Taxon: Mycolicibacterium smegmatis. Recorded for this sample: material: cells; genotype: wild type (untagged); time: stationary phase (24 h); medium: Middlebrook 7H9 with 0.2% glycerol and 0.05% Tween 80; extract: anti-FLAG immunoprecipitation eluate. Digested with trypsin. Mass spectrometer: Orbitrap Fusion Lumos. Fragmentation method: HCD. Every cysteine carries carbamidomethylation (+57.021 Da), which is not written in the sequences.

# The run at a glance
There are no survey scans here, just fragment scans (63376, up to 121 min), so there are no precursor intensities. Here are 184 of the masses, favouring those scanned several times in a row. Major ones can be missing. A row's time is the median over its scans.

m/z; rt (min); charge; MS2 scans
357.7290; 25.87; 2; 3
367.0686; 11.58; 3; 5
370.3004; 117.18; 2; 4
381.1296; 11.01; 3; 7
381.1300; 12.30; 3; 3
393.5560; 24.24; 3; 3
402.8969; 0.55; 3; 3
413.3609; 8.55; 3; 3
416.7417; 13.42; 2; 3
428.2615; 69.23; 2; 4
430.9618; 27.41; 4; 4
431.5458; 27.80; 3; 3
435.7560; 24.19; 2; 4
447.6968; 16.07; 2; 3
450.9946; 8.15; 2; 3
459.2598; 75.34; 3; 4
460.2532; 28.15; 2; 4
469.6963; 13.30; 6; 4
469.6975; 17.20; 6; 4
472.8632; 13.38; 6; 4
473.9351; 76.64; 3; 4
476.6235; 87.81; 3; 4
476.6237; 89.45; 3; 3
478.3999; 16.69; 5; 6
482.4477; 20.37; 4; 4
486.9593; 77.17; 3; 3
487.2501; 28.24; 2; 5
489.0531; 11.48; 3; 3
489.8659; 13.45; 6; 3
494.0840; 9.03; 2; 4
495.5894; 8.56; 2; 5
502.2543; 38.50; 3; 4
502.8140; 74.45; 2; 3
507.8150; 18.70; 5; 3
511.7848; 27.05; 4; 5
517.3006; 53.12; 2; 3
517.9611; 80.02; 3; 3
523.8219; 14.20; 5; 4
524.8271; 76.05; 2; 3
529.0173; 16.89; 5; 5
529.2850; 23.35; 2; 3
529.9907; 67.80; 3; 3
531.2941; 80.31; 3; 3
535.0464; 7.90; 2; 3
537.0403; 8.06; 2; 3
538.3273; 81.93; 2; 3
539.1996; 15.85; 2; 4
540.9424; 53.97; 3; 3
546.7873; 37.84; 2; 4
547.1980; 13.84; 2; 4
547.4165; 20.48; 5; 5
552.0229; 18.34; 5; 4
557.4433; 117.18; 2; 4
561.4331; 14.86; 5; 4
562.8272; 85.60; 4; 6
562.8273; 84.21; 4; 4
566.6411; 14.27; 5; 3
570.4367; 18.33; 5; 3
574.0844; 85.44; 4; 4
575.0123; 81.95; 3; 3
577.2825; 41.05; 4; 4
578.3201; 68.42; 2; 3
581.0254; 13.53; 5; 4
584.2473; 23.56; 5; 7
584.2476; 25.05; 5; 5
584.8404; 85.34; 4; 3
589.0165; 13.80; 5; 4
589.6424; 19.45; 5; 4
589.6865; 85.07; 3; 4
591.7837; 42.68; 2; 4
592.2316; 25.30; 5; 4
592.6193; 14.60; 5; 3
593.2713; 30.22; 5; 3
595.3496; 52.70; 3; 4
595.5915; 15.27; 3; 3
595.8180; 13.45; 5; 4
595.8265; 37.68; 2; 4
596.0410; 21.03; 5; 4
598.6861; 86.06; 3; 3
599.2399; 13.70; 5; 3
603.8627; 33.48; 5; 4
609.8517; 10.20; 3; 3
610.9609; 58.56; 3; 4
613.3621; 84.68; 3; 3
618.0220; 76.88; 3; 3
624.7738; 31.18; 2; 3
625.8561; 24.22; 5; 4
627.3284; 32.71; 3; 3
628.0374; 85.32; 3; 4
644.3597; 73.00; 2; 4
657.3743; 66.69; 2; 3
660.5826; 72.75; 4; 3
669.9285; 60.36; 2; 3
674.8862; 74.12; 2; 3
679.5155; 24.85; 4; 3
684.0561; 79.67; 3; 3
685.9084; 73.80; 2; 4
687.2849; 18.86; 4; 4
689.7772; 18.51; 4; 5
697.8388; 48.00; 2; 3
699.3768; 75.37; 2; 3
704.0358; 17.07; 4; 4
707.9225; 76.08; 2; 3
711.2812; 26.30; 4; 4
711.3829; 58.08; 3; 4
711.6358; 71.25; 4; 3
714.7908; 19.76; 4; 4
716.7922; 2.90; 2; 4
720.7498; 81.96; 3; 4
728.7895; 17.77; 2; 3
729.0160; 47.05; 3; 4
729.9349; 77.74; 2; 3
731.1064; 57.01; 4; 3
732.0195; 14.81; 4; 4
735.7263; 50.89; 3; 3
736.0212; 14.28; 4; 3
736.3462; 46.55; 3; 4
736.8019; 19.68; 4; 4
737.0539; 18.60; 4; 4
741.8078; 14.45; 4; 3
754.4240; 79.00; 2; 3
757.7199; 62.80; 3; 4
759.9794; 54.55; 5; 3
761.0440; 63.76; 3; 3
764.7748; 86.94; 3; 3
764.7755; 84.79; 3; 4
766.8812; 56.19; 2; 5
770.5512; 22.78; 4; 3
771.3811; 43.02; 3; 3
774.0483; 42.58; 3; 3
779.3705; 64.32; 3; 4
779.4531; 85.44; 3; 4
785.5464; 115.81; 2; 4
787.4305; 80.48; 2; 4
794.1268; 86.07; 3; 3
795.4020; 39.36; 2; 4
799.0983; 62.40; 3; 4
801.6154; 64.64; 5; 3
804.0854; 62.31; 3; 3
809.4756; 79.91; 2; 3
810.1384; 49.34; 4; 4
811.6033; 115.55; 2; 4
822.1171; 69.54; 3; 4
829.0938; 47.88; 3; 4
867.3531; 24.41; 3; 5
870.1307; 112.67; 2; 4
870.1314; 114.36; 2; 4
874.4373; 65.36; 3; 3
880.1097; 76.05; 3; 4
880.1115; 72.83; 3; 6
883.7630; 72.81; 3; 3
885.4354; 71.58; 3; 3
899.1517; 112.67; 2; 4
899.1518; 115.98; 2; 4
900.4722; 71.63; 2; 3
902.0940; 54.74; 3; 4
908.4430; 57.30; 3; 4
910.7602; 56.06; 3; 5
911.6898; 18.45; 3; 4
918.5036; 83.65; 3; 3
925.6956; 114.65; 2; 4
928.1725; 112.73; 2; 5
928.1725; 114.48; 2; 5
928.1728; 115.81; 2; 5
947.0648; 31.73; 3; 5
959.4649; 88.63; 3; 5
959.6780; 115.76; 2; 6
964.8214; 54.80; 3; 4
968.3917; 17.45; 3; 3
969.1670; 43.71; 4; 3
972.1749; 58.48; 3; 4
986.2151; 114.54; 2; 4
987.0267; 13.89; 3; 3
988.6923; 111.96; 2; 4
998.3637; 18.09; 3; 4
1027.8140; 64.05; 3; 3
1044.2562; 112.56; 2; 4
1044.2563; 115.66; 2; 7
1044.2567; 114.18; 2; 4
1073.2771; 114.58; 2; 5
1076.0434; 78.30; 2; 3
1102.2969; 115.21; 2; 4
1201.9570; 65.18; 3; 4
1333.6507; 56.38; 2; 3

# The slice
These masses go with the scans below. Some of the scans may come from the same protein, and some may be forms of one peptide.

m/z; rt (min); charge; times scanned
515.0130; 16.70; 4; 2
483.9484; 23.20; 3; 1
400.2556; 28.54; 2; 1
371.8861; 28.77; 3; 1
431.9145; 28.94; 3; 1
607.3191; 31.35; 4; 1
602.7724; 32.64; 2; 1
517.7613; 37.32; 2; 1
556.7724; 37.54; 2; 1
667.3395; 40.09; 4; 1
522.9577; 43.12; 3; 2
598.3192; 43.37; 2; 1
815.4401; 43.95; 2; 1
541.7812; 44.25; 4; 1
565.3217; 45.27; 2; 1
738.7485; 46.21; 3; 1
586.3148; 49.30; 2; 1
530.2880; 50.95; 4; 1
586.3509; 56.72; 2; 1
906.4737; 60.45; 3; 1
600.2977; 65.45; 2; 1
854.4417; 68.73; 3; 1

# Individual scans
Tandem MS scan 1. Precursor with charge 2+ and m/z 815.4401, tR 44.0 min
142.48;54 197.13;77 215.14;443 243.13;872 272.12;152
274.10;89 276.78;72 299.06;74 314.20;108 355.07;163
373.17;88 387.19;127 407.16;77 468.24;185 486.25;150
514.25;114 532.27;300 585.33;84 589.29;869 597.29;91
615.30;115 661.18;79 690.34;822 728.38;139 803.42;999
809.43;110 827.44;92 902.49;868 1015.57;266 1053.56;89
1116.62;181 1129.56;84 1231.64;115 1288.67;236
Identified fragments: 532.27 [y(6)]; 589.29 [y(7) +G]; 690.34 [y(8) +T]; 803.42 [y(9) +I]; 902.49 [y(10) +V]; 1015.57 [y(11) +L]; 1116.62 [y(12) +T]; 1231.64 [y(13) +D]; 1288.67 [y(14) +G]; 243.13 [b(2) +LE]; 514.25 [b(5) +VGD]; 615.30 [b(6) +T]; 728.38 [b(7) +L]; 827.44 [b(8) +V]; 597.29 [b(6)-H2O]; 809.43 [b(8)-H2O]; 215.14 [a(2)]; 314.20 [a(3)]; 486.25 [a(5)]; 272.12 [int. VGD]; 274.10 [int. GDT]; 373.17 [int. VGDT]; 387.19 [int. GDTL]
Proposed sequence: LEVGDTLVITGPSGSGK (0.99)
Protein: ABC transporter domain protein (MSMEI_3568, I7GA58)

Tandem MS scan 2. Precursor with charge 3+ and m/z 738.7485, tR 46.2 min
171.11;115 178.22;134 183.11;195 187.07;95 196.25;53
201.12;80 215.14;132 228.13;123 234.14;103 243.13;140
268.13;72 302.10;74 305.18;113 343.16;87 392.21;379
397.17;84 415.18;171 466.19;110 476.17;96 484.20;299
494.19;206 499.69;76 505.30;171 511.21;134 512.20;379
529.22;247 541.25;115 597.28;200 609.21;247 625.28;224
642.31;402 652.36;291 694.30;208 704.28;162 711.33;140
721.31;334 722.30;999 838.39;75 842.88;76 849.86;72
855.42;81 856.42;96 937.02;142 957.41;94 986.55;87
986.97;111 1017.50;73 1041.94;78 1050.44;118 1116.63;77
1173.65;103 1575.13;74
Against scan 1, this peptide measures about 584.36 Da heavier. The peaks in common include scan 1's b(2). Shifted by that mass: scan 1's y(6) to 1116.63 (y(11) here), y(7) to 1173.65 (y(12) here).
Identified fragments: 1116.63 [y(11)]; 1173.65 [y(12) +G]; 937.02 [y(19)++]; 986.55 [y(20)++ +V]; 243.13 [b(2) +LE]; 597.28 [b(6)-H2O]; 215.14 [a(2)]
Proposed sequence: LEVGDTLVITGPSGSGKTTLLR (0.60)
Protein: ABC transporter domain protein (MSMEI_3568, I7GA58), if the peptide is right

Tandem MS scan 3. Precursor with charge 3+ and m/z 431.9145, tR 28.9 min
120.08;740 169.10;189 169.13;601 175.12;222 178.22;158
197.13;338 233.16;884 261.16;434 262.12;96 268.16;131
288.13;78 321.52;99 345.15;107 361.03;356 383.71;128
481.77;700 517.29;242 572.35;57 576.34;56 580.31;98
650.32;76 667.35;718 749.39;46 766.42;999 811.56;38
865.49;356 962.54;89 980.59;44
Identified fragments: 175.12 [y(1) +R]; 580.31 [y(4) +NYK]; 667.35 [y(5) +S]; 766.42 [y(6) +V]; 383.71 [y(6)++]; 865.49 [y(7) +V]; 962.54 [y(8) +P]; 481.77 [y(8)++]; 321.52 [y(8)+++]; 517.29 [y(9)++ +A]; 261.16 [b(2) +LF]; 650.32 [y(5)-NH3]; 749.39 [y(6)-NH3]; 233.16 [a(2)]; 169.10 [int. AP]; 169.13 [int. PV-CO]; 197.13 [int. PV]; 268.16 [int. APV]; 120.08 [F immonium]
Proposed sequence: LFAPVVSNYKR (0.99)
Protein: ABC transporter domain protein (MSMEI_3568, I7GA58)

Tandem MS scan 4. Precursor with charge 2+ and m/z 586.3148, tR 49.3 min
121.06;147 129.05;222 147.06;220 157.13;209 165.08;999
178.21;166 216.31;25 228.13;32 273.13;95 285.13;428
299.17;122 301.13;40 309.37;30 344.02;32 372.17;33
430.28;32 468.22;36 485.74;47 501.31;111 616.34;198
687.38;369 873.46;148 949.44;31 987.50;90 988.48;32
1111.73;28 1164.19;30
Identified fragments: 430.28 [y(4)]; 501.31 [y(5) +A]; 616.34 [y(6) +D]; 687.38 [y(7) +A]; 873.46 [y(8) +W]; 987.50 [y(9) +N]; 299.17 [b(3) +ALN]; 485.74 [y(9)-NH3++]; 468.22 [b(4)-NH3]; 157.13 [a(2)]; 372.17 [int. NWA]
Proposed sequence: ALNWADALAAR (0.99)
Protein: Glycerol operon regulatory protein (MSMEG_6757, A0R727)

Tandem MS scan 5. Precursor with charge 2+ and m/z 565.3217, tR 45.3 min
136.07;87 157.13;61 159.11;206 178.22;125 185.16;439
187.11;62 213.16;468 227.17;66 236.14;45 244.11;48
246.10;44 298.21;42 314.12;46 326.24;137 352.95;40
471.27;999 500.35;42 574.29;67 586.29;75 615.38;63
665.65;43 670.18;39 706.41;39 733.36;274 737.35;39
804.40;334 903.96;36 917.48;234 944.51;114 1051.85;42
Identified fragments: 471.27 [y(5)]; 236.14 [y(5)++]; 586.29 [y(6) +D]; 733.36 [y(7) +F]; 804.40 [y(8) +A]; 917.48 [y(9) +L]; 213.16 [b(2) +VL]; 326.24 [b(3) +L]; 185.16 [a(2)]; 227.17 [int. LL]; 298.21 [int. LLA]
Proposed sequence: VLLAFDPGAAR (0.99)
Protein: Glycerol operon regulatory protein (MSMEG_6757, A0R727)

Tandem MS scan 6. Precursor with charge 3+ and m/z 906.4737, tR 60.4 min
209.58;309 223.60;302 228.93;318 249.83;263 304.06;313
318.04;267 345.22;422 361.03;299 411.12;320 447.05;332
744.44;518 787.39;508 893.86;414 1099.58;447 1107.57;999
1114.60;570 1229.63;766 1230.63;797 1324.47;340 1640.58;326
Identified fragments: 345.22 [y(3) +GLR]; 744.44 [y(7)]; 1107.57 [y(10) +AEY]; 1230.63 [y(23)++]; 787.39 [b(7)]; 1114.60 [b(10) +LTI]; 1229.63 [b(11) +D]
Proposed sequence: RTVTVDDLTIDPANVAEYAQVTGLR (0.90)
Protein: MaoC-like dehydratase (MSMEI_0364, I7F5F7)

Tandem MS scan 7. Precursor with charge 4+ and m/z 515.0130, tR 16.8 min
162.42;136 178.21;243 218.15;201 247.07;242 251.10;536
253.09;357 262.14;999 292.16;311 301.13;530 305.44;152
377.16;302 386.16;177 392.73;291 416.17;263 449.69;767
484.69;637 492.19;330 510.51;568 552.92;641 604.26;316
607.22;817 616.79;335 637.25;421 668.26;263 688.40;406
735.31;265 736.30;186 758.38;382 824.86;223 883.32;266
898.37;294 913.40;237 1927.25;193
Identified fragments: 218.15 [y(2) +AK]; 688.40 [y(7)]; 758.38 [y(15)++]; 301.13 [b(2) +HY]; 616.79 [b(12)++]; 377.16 [b(8)-H2O++]; 510.51 [prec-H2O++++]
Proposed sequence: HYAAVGGDHNPIHTNAIAAK (0.90)
Protein: MaoC-like dehydratase (MSMEI_0364, I7F5F7)

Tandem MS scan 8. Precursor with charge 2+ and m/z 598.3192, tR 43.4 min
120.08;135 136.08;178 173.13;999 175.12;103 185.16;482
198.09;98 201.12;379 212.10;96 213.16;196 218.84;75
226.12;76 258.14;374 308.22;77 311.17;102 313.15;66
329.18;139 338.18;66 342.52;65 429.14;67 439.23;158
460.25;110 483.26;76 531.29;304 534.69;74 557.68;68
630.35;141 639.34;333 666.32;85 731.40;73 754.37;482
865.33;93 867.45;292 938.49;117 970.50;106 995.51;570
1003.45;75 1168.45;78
Identified fragments: 175.12 [y(1) +R]; 338.18 [y(2) +Y]; 439.23 [y(3) +T]; 639.34 [y(5) +SL]; 754.37 [y(6) +D]; 867.45 [y(7) +L]; 938.49 [y(8) +A]; 995.51 [y(9) +G]; 201.12 [b(2) +SL]; 258.14 [b(3) +G]; 329.18 [b(4) +A]; 311.17 [b(4)-H2O]; 173.13 [a(2)]; 136.08 [Y immonium]
Proposed sequence: SLGALDSLTYR (0.99)
Protein: Glycerol operon regulatory protein (MSMEG_6757, A0R727)

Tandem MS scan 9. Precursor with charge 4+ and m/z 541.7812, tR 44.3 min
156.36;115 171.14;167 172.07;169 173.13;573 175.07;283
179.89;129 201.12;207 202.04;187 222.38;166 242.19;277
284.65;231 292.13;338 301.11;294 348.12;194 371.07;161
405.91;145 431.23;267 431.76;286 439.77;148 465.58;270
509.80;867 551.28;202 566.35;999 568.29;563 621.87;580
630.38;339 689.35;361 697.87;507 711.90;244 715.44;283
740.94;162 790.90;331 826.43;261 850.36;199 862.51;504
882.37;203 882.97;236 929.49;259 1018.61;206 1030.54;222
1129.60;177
Identified fragments: 431.23 [y(3) +QQR]; 568.29 [y(4) +H]; 284.65 [y(4)++]; 929.49 [y(7) +TFL]; 1030.54 [y(8) +T]; 1129.60 [y(9) +V]; 697.87 [y(11)++ +HQ]; 465.58 [y(11)+++]; 790.90 [y(12)++ +W]; 826.43 [y(13)++ +A]; 551.28 [y(13)+++]; 882.97 [y(14)++ +L]; 689.35 [y(11)-NH3++]; 301.11 [int. GNE]
Proposed sequence: VGNELAWHQVTTFLHQQR (0.99)
Protein: MaoC-like dehydratase (MSMEI_0364, I7F5F7)

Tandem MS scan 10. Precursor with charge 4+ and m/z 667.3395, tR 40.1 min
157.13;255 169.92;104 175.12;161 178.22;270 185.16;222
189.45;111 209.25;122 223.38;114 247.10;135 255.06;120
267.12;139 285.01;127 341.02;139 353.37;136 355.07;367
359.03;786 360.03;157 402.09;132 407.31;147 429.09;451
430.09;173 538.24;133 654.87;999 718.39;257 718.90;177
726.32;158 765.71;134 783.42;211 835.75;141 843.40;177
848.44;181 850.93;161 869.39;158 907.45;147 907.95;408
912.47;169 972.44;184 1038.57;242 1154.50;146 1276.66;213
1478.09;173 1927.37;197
Identified fragments: 175.12 [y(1) +R]; 654.87 [y(13)++]; 718.90 [y(14)++ +Q]; 783.42 [y(15)++ +E]; 972.44 [b(9)]; 1038.57 [y(10)-NH3]
Proposed sequence: DRGWAASVEEEQPGVASIAAPVRDR (0.90)
Protein: Glycerol operon regulatory protein (MSMEG_6757, A0R727)

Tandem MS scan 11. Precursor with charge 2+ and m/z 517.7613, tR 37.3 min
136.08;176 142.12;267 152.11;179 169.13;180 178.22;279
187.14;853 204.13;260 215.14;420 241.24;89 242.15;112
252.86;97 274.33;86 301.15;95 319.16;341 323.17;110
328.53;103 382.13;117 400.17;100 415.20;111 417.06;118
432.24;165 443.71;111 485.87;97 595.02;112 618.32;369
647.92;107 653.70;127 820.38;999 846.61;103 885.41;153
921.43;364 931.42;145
Identified fragments: 204.13 [y(2) +GK]; 319.16 [y(3) +D]; 432.24 [y(4) +L]; 618.32 [y(5) +W]; 820.38 [y(7) +SD]; 921.43 [y(8) +T]; 215.14 [b(2) +LT]; 301.15 [y(3)-H2O]; 187.14 [a(2)]; 415.20 [int. DWL]
Proposed sequence: LTSDWLDGK (0.99)
Protein: ABC transporter domain protein (MSMEI_3568, I7GA58)

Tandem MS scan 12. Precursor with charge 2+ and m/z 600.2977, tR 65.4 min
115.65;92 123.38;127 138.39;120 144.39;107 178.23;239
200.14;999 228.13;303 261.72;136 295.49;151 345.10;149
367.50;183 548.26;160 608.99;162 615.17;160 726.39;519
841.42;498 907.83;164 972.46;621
Identified fragments: 726.39 [y(6)]; 841.42 [y(7) +D]; 972.46 [y(8) +M]; 228.13 [b(2) +NL]; 200.14 [a(2)]
Proposed sequence: NLMDGLSFFR (0.90)
Protein: ABC transporter domain protein (MSMEI_3568, I7GA58)

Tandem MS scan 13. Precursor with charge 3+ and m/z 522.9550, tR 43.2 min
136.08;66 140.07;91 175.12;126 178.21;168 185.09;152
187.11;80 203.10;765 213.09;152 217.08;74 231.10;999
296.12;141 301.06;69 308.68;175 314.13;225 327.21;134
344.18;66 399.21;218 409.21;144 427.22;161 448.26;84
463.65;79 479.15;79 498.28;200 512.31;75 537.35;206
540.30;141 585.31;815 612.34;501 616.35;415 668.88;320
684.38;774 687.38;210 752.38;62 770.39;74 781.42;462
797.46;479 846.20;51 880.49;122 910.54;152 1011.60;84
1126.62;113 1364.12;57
Identified fragments: 175.12 [y(1) +R]; 399.21 [y(3) +SH]; 498.28 [y(4) +V]; 585.31 [y(5) +S]; 684.38 [y(6) +V]; 797.46 [y(7) +L]; 910.54 [y(8) +I]; 1011.60 [y(9) +T]; 1126.62 [y(10) +D]; 612.34 [y(11)++ +P]; 668.88 [y(12)++ +L]; 231.10 [b(2) +TE]; 344.18 [b(3) +L]; 770.39 [b(7)]; 213.09 [b(2)-H2O]; 752.38 [b(7)-H2O]; 203.10 [a(2)]; 187.11 [int. VS]; 217.08 [int. DT]; 296.12 [int. PDT-H2O]; 314.13 [int. PDT]; 427.22 [int. LPDT]; 540.30 [int. PDTIL]
Proposed sequence: TELPDTILVSVSHR (0.99)
Protein: ABC transporter domain protein (MSMEI_3568, I7GA58)
Likely interfering peptide: RGLPIEDVAPAGMLK/3 at m/z 522.96, with 327.21 [b(3)]; 448.26 [y(4)]; 537.35 [b(5)]; 616.35 [y(6)]; 687.38 [y(7)]; 781.42 [b(7)]; 880.49 [b(8)]

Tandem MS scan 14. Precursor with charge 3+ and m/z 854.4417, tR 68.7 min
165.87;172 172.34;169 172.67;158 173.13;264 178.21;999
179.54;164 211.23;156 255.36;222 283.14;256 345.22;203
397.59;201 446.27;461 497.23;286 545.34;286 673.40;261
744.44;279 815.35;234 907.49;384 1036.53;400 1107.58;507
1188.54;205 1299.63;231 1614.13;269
Relative to scan 6, this peptide measures about 156.10 Da lighter. Recurring here: that scan's y(3), y(7) and y(10).
Identified fragments: 345.22 [y(3) +GLR]; 446.27 [y(4) +T]; 545.34 [y(5) +V]; 673.40 [y(6) +Q]; 744.44 [y(7) +A]; 907.49 [y(8) +Y]; 1036.53 [y(9) +E]; 1107.58 [y(10) +A]; 173.13 [a(2)]; 283.14 [int. PAN]
Proposed sequence: TVTVDDLTIDPANVAEYAQVTGLR (0.90)
Protein: MaoC-like dehydratase (MSMEI_0364, I7F5F7)

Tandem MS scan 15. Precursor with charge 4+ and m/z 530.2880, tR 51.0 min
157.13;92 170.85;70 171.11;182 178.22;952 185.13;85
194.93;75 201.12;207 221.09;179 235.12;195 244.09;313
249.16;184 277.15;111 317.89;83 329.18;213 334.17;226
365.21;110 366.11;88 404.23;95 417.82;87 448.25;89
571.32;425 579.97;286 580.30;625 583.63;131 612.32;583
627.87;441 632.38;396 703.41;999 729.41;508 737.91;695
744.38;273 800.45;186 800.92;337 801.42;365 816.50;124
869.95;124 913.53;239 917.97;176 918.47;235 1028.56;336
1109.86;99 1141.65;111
Identified fragments: 404.23 [y(3) +WAK]; 744.38 [y(12)++]; 800.92 [y(13)++ +L]; 579.97 [y(14)+++ +H]; 917.97 [y(15)++ +P]; 612.32 [y(15)+++]; 171.11 [b(2) +VA]; 800.45 [b(14)++]; 201.12 [y(2)-NH3]; 801.42 [y(13)++ isotope]; 918.47 [y(15)++ isotope]
Proposed sequence: VALPHLVERLDEVQDWAK (0.90)
Protein: ABC transporter domain protein (MSMEI_3568, I7GA58)
Likely interfering peptide: AGDIAALIGMK/2 at m/z 530.30, with 244.09 [b(3)]; 448.25 [y(4)]; 632.38 [y(6)]; 703.41 [y(7)]; 816.50 [y(8)]

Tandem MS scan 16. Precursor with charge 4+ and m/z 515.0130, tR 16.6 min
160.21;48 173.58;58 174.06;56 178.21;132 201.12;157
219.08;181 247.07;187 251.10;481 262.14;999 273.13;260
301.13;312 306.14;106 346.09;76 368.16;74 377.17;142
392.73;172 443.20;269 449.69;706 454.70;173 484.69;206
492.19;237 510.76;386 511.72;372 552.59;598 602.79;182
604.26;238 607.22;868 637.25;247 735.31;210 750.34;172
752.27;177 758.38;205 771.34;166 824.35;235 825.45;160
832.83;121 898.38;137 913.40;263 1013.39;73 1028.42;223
Identified fragments: 825.45 [y(8)]; 758.38 [y(15)++]; 301.13 [b(2) +HY]; 443.20 [b(4) +AA]; 771.34 [b(8)]; 454.70 [b(9)++ +H]; 511.72 [b(10)++ +N]; 552.59 [b(16)+++]; 201.12 [y(2)-NH3]; 377.17 [b(8)-H2O++]; 273.13 [a(2)]; 510.76 [prec-NH3++++]; 306.14 [int. YAA]
Proposed sequence: HYAAVGGDHNPIHTNAIAAK (0.90)
Protein: MaoC-like dehydratase (MSMEI_0364, I7F5F7)

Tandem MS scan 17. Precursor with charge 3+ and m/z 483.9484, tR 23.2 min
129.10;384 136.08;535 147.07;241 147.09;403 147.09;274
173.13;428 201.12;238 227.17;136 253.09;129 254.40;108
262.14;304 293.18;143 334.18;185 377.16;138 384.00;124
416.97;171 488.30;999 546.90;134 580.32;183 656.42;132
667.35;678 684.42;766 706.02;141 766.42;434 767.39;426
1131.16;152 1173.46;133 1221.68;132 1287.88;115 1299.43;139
Compared with scan 3, the neutral mass is about 156.10 Da heavier. The peaks in common include that scan's y(4), y(5) and y(6).
Identified fragments: 580.32 [y(4)]; 667.35 [y(5) +S]; 334.18 [y(5)++]; 766.42 [y(6) +V]; 488.30 [b(4)]; 293.18 [b(5)++ +P]; 684.42 [b(6) +V]; 656.42 [a(6)]; 136.08 [Y immonium]
Proposed sequence: RLFAPVVSNYKR (0.90)
Protein: ABC transporter domain protein (MSMEI_3568, I7GA58)

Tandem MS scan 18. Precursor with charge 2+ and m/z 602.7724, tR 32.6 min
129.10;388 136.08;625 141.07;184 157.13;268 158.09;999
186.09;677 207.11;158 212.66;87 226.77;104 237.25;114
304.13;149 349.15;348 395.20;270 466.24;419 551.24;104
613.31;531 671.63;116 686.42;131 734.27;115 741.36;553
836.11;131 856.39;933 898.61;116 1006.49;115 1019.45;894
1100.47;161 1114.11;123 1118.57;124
Identified fragments: 395.20 [y(3) +GYR]; 466.24 [y(4) +A]; 613.31 [y(5) +F]; 741.36 [y(6) +Q]; 856.39 [y(7) +D]; 1019.45 [y(8) +Y]; 186.09 [b(2) +NA]; 349.15 [b(3) +Y]; 158.09 [a(2)]; 136.08 [Y immonium]
Proposed sequence: NAYDQFAGYR (0.99)
Protein: ABC transporter domain protein (MSMEI_3568, I7GA58)

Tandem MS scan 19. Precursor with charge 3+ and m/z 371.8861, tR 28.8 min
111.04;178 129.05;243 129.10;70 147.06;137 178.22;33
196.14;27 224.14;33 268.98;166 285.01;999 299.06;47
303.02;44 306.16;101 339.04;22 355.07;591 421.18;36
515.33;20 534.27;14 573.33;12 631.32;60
Identified fragments: 306.16 [y(2) +MR]; 421.18 [y(3) +D]; 534.27 [y(4) +L]; 631.32 [y(5) +P]; 224.14 [b(2)-H2O]
Proposed sequence: QLIKPLDMR (0.90)
Protein: ABC transporter domain protein (MSMEI_3568, I7GA58)

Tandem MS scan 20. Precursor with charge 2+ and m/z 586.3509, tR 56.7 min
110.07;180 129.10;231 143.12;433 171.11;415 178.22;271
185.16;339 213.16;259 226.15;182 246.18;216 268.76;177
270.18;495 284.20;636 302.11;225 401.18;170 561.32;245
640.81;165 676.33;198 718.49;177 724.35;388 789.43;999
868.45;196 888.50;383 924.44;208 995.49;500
Identified fragments: 246.18 [y(2) +VK]; 561.32 [y(5) +VTD]; 789.43 [y(7) +DI]; 888.50 [y(8) +V]; 171.11 [b(2) +GL]; 284.20 [b(3) +L]; 129.10 [y(1)-H2O]; 143.12 [a(2)]; 185.16 [int. LV-CO]; 213.16 [int. LV]
Proposed sequence: GLLVDIVTDVK (0.99)
Protein: MaoC-like dehydratase (MSMEI_0364, I7F5F7)

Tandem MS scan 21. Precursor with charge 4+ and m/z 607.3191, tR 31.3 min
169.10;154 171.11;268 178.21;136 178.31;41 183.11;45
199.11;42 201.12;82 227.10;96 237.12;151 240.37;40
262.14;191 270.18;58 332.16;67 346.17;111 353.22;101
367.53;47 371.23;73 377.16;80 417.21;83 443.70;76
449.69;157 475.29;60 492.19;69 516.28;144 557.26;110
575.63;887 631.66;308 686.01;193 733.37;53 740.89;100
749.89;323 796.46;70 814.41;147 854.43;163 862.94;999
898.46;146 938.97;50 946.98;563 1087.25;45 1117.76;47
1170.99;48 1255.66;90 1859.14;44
Identified fragments: 475.29 [y(4)]; 796.46 [y(7) +LAH]; 1255.66 [y(11)]; 749.89 [y(14)++ +GSV]; 814.41 [y(15)++ +E]; 862.94 [y(16)++ +P]; 575.63 [y(16)+++]; 898.46 [y(17)++ +A]; 946.98 [y(18)++ +P]; 631.66 [y(18)+++]; 686.01 [y(19)+++ +Y]; 171.11 [b(2) +AV]; 270.18 [b(3) +V]; 371.23 [b(4) +T]; 740.89 [y(14)-H2O++]; 854.43 [y(16)-NH3++]; 353.22 [b(4)-H2O]; 516.28 [b(5)-H2O]; 169.10 [int. PA]; 183.11 [int. VT-H2O]; 199.11 [int. PE-CO]; 201.12 [int. VT]; 227.10 [int. PE]; 332.16 [int. YPA]; 557.26 [int. PEGSVS]
Proposed sequence: AVVTYPAPEGSVSDEKLAHTLNK (0.99)
Protein: ABC transporter domain protein (MSMEI_3568, I7GA58)

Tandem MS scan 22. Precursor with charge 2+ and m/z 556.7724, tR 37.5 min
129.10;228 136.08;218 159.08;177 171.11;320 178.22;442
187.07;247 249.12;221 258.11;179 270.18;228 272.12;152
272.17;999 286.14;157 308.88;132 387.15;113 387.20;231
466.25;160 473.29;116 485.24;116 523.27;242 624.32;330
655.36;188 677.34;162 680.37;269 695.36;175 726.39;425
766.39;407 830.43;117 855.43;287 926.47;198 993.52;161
Identified fragments: 655.36 [y(5)]; 726.39 [y(6) +A]; 855.43 [y(7) +E]; 926.47 [y(8) +A]; 187.07 [b(2) +DA]; 258.11 [b(3) +A]; 387.15 [b(4) +E]; 159.08 [a(2)]; 272.12 [int. AAE]; 136.08 [Y immonium]
Proposed sequence: DAAEAVAFYR (0.90)
Protein: ABC transporter domain protein (MSMEI_3568, I7GA58)

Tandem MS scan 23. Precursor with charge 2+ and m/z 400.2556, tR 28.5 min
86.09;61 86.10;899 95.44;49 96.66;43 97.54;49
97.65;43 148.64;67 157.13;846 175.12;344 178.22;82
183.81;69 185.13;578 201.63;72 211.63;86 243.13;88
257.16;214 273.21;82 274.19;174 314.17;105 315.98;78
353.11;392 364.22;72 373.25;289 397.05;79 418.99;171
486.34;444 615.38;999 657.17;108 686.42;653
Identified fragments: 175.12 [y(1) +R]; 274.19 [y(2) +V]; 373.25 [y(3) +V]; 486.34 [y(4) +L]; 615.38 [y(5) +E]; 686.42 [y(6) +A]; 185.13 [b(2) +LA]; 314.17 [b(3) +E]; 257.16 [y(2)-NH3]; 157.13 [a(2)]; 243.13 [int. EL]; 86.10 [L/I immonium]
Proposed sequence: LAELVVR (0.99)
Protein: Glycerol operon regulatory protein (MSMEG_6757, A0R727)

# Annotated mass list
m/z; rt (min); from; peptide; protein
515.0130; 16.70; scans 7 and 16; HYAAVGGDHNPIHTNAIAAK; MaoC-like dehydratase (I7F5F7)
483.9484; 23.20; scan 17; RLFAPVVSNYKR; ABC transporter domain protein (I7GA58)
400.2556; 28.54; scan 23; LAELVVR; Glycerol operon regulatory protein (A0R727)
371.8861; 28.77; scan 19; QLIKPLDMR; ABC transporter domain protein (I7GA58)
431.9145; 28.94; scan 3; LFAPVVSNYKR; ABC transporter domain protein (I7GA58)
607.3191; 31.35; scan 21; AVVTYPAPEGSVSDEKLAHTLNK; ABC transporter domain protein (I7GA58)
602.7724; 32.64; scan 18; NAYDQFAGYR; ABC transporter domain protein (I7GA58)
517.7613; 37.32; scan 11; LTSDWLDGK; ABC transporter domain protein (I7GA58)
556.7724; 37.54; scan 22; DAAEAVAFYR; ABC transporter domain protein (I7GA58)
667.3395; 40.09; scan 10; DRGWAASVEEEQPGVASIAAPVRDR; Glycerol operon regulatory protein (A0R727)
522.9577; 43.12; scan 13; TELPDTILVSVSHR; ABC transporter domain protein (I7GA58)
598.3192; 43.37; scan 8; SLGALDSLTYR; Glycerol operon regulatory protein (A0R727)
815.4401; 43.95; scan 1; LEVGDTLVITGPSGSGK; ABC transporter domain protein (I7GA58)
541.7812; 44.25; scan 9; VGNELAWHQVTTFLHQQR; MaoC-like dehydratase (I7F5F7)
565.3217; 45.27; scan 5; VLLAFDPGAAR; Glycerol operon regulatory protein (A0R727)
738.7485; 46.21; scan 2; LEVGDTLVITGPSGSGKTTLLR (uncertain); ABC transporter domain protein (I7GA58), if the peptide is right
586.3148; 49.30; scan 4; ALNWADALAAR; Glycerol operon regulatory protein (A0R727)
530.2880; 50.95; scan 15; VALPHLVERLDEVQDWAK; ABC transporter domain protein (I7GA58)
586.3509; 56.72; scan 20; GLLVDIVTDVK; MaoC-like dehydratase (I7F5F7)
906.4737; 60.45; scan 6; RTVTVDDLTIDPANVAEYAQVTGLR; MaoC-like dehydratase (I7F5F7)
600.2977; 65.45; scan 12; NLMDGLSFFR; ABC transporter domain protein (I7GA58)
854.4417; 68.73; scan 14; TVTVDDLTIDPANVAEYAQVTGLR; MaoC-like dehydratase (I7F5F7)

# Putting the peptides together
- Scans 1, 3, 11, 12, 13, 15, 17, 18, 19, 21 and 22: 11 peptides of ABC transporter domain protein (MSMEI_3568, I7GA58). These scans cover residues 159-167, 295-304, 315-326, 376-395, 441-466, 509-549 and 595-608 of its 641 residues. Scan 2 may belong here too.
- Scans 4, 5, 8, 10 and 23: 5 peptides of Glycerol operon regulatory protein (MSMEG_6757, A0R727). These scans cover residues 85-95, 142-163, 180-204 and 232-238 of its 253 residues.
- Scans 6, 7, 9, 14, 16 and 20: 5 peptides of MaoC-like dehydratase (MSMEI_0364, I7F5F7). These scans cover residues 35-59, 127-155 and 188-207 of its 285 residues.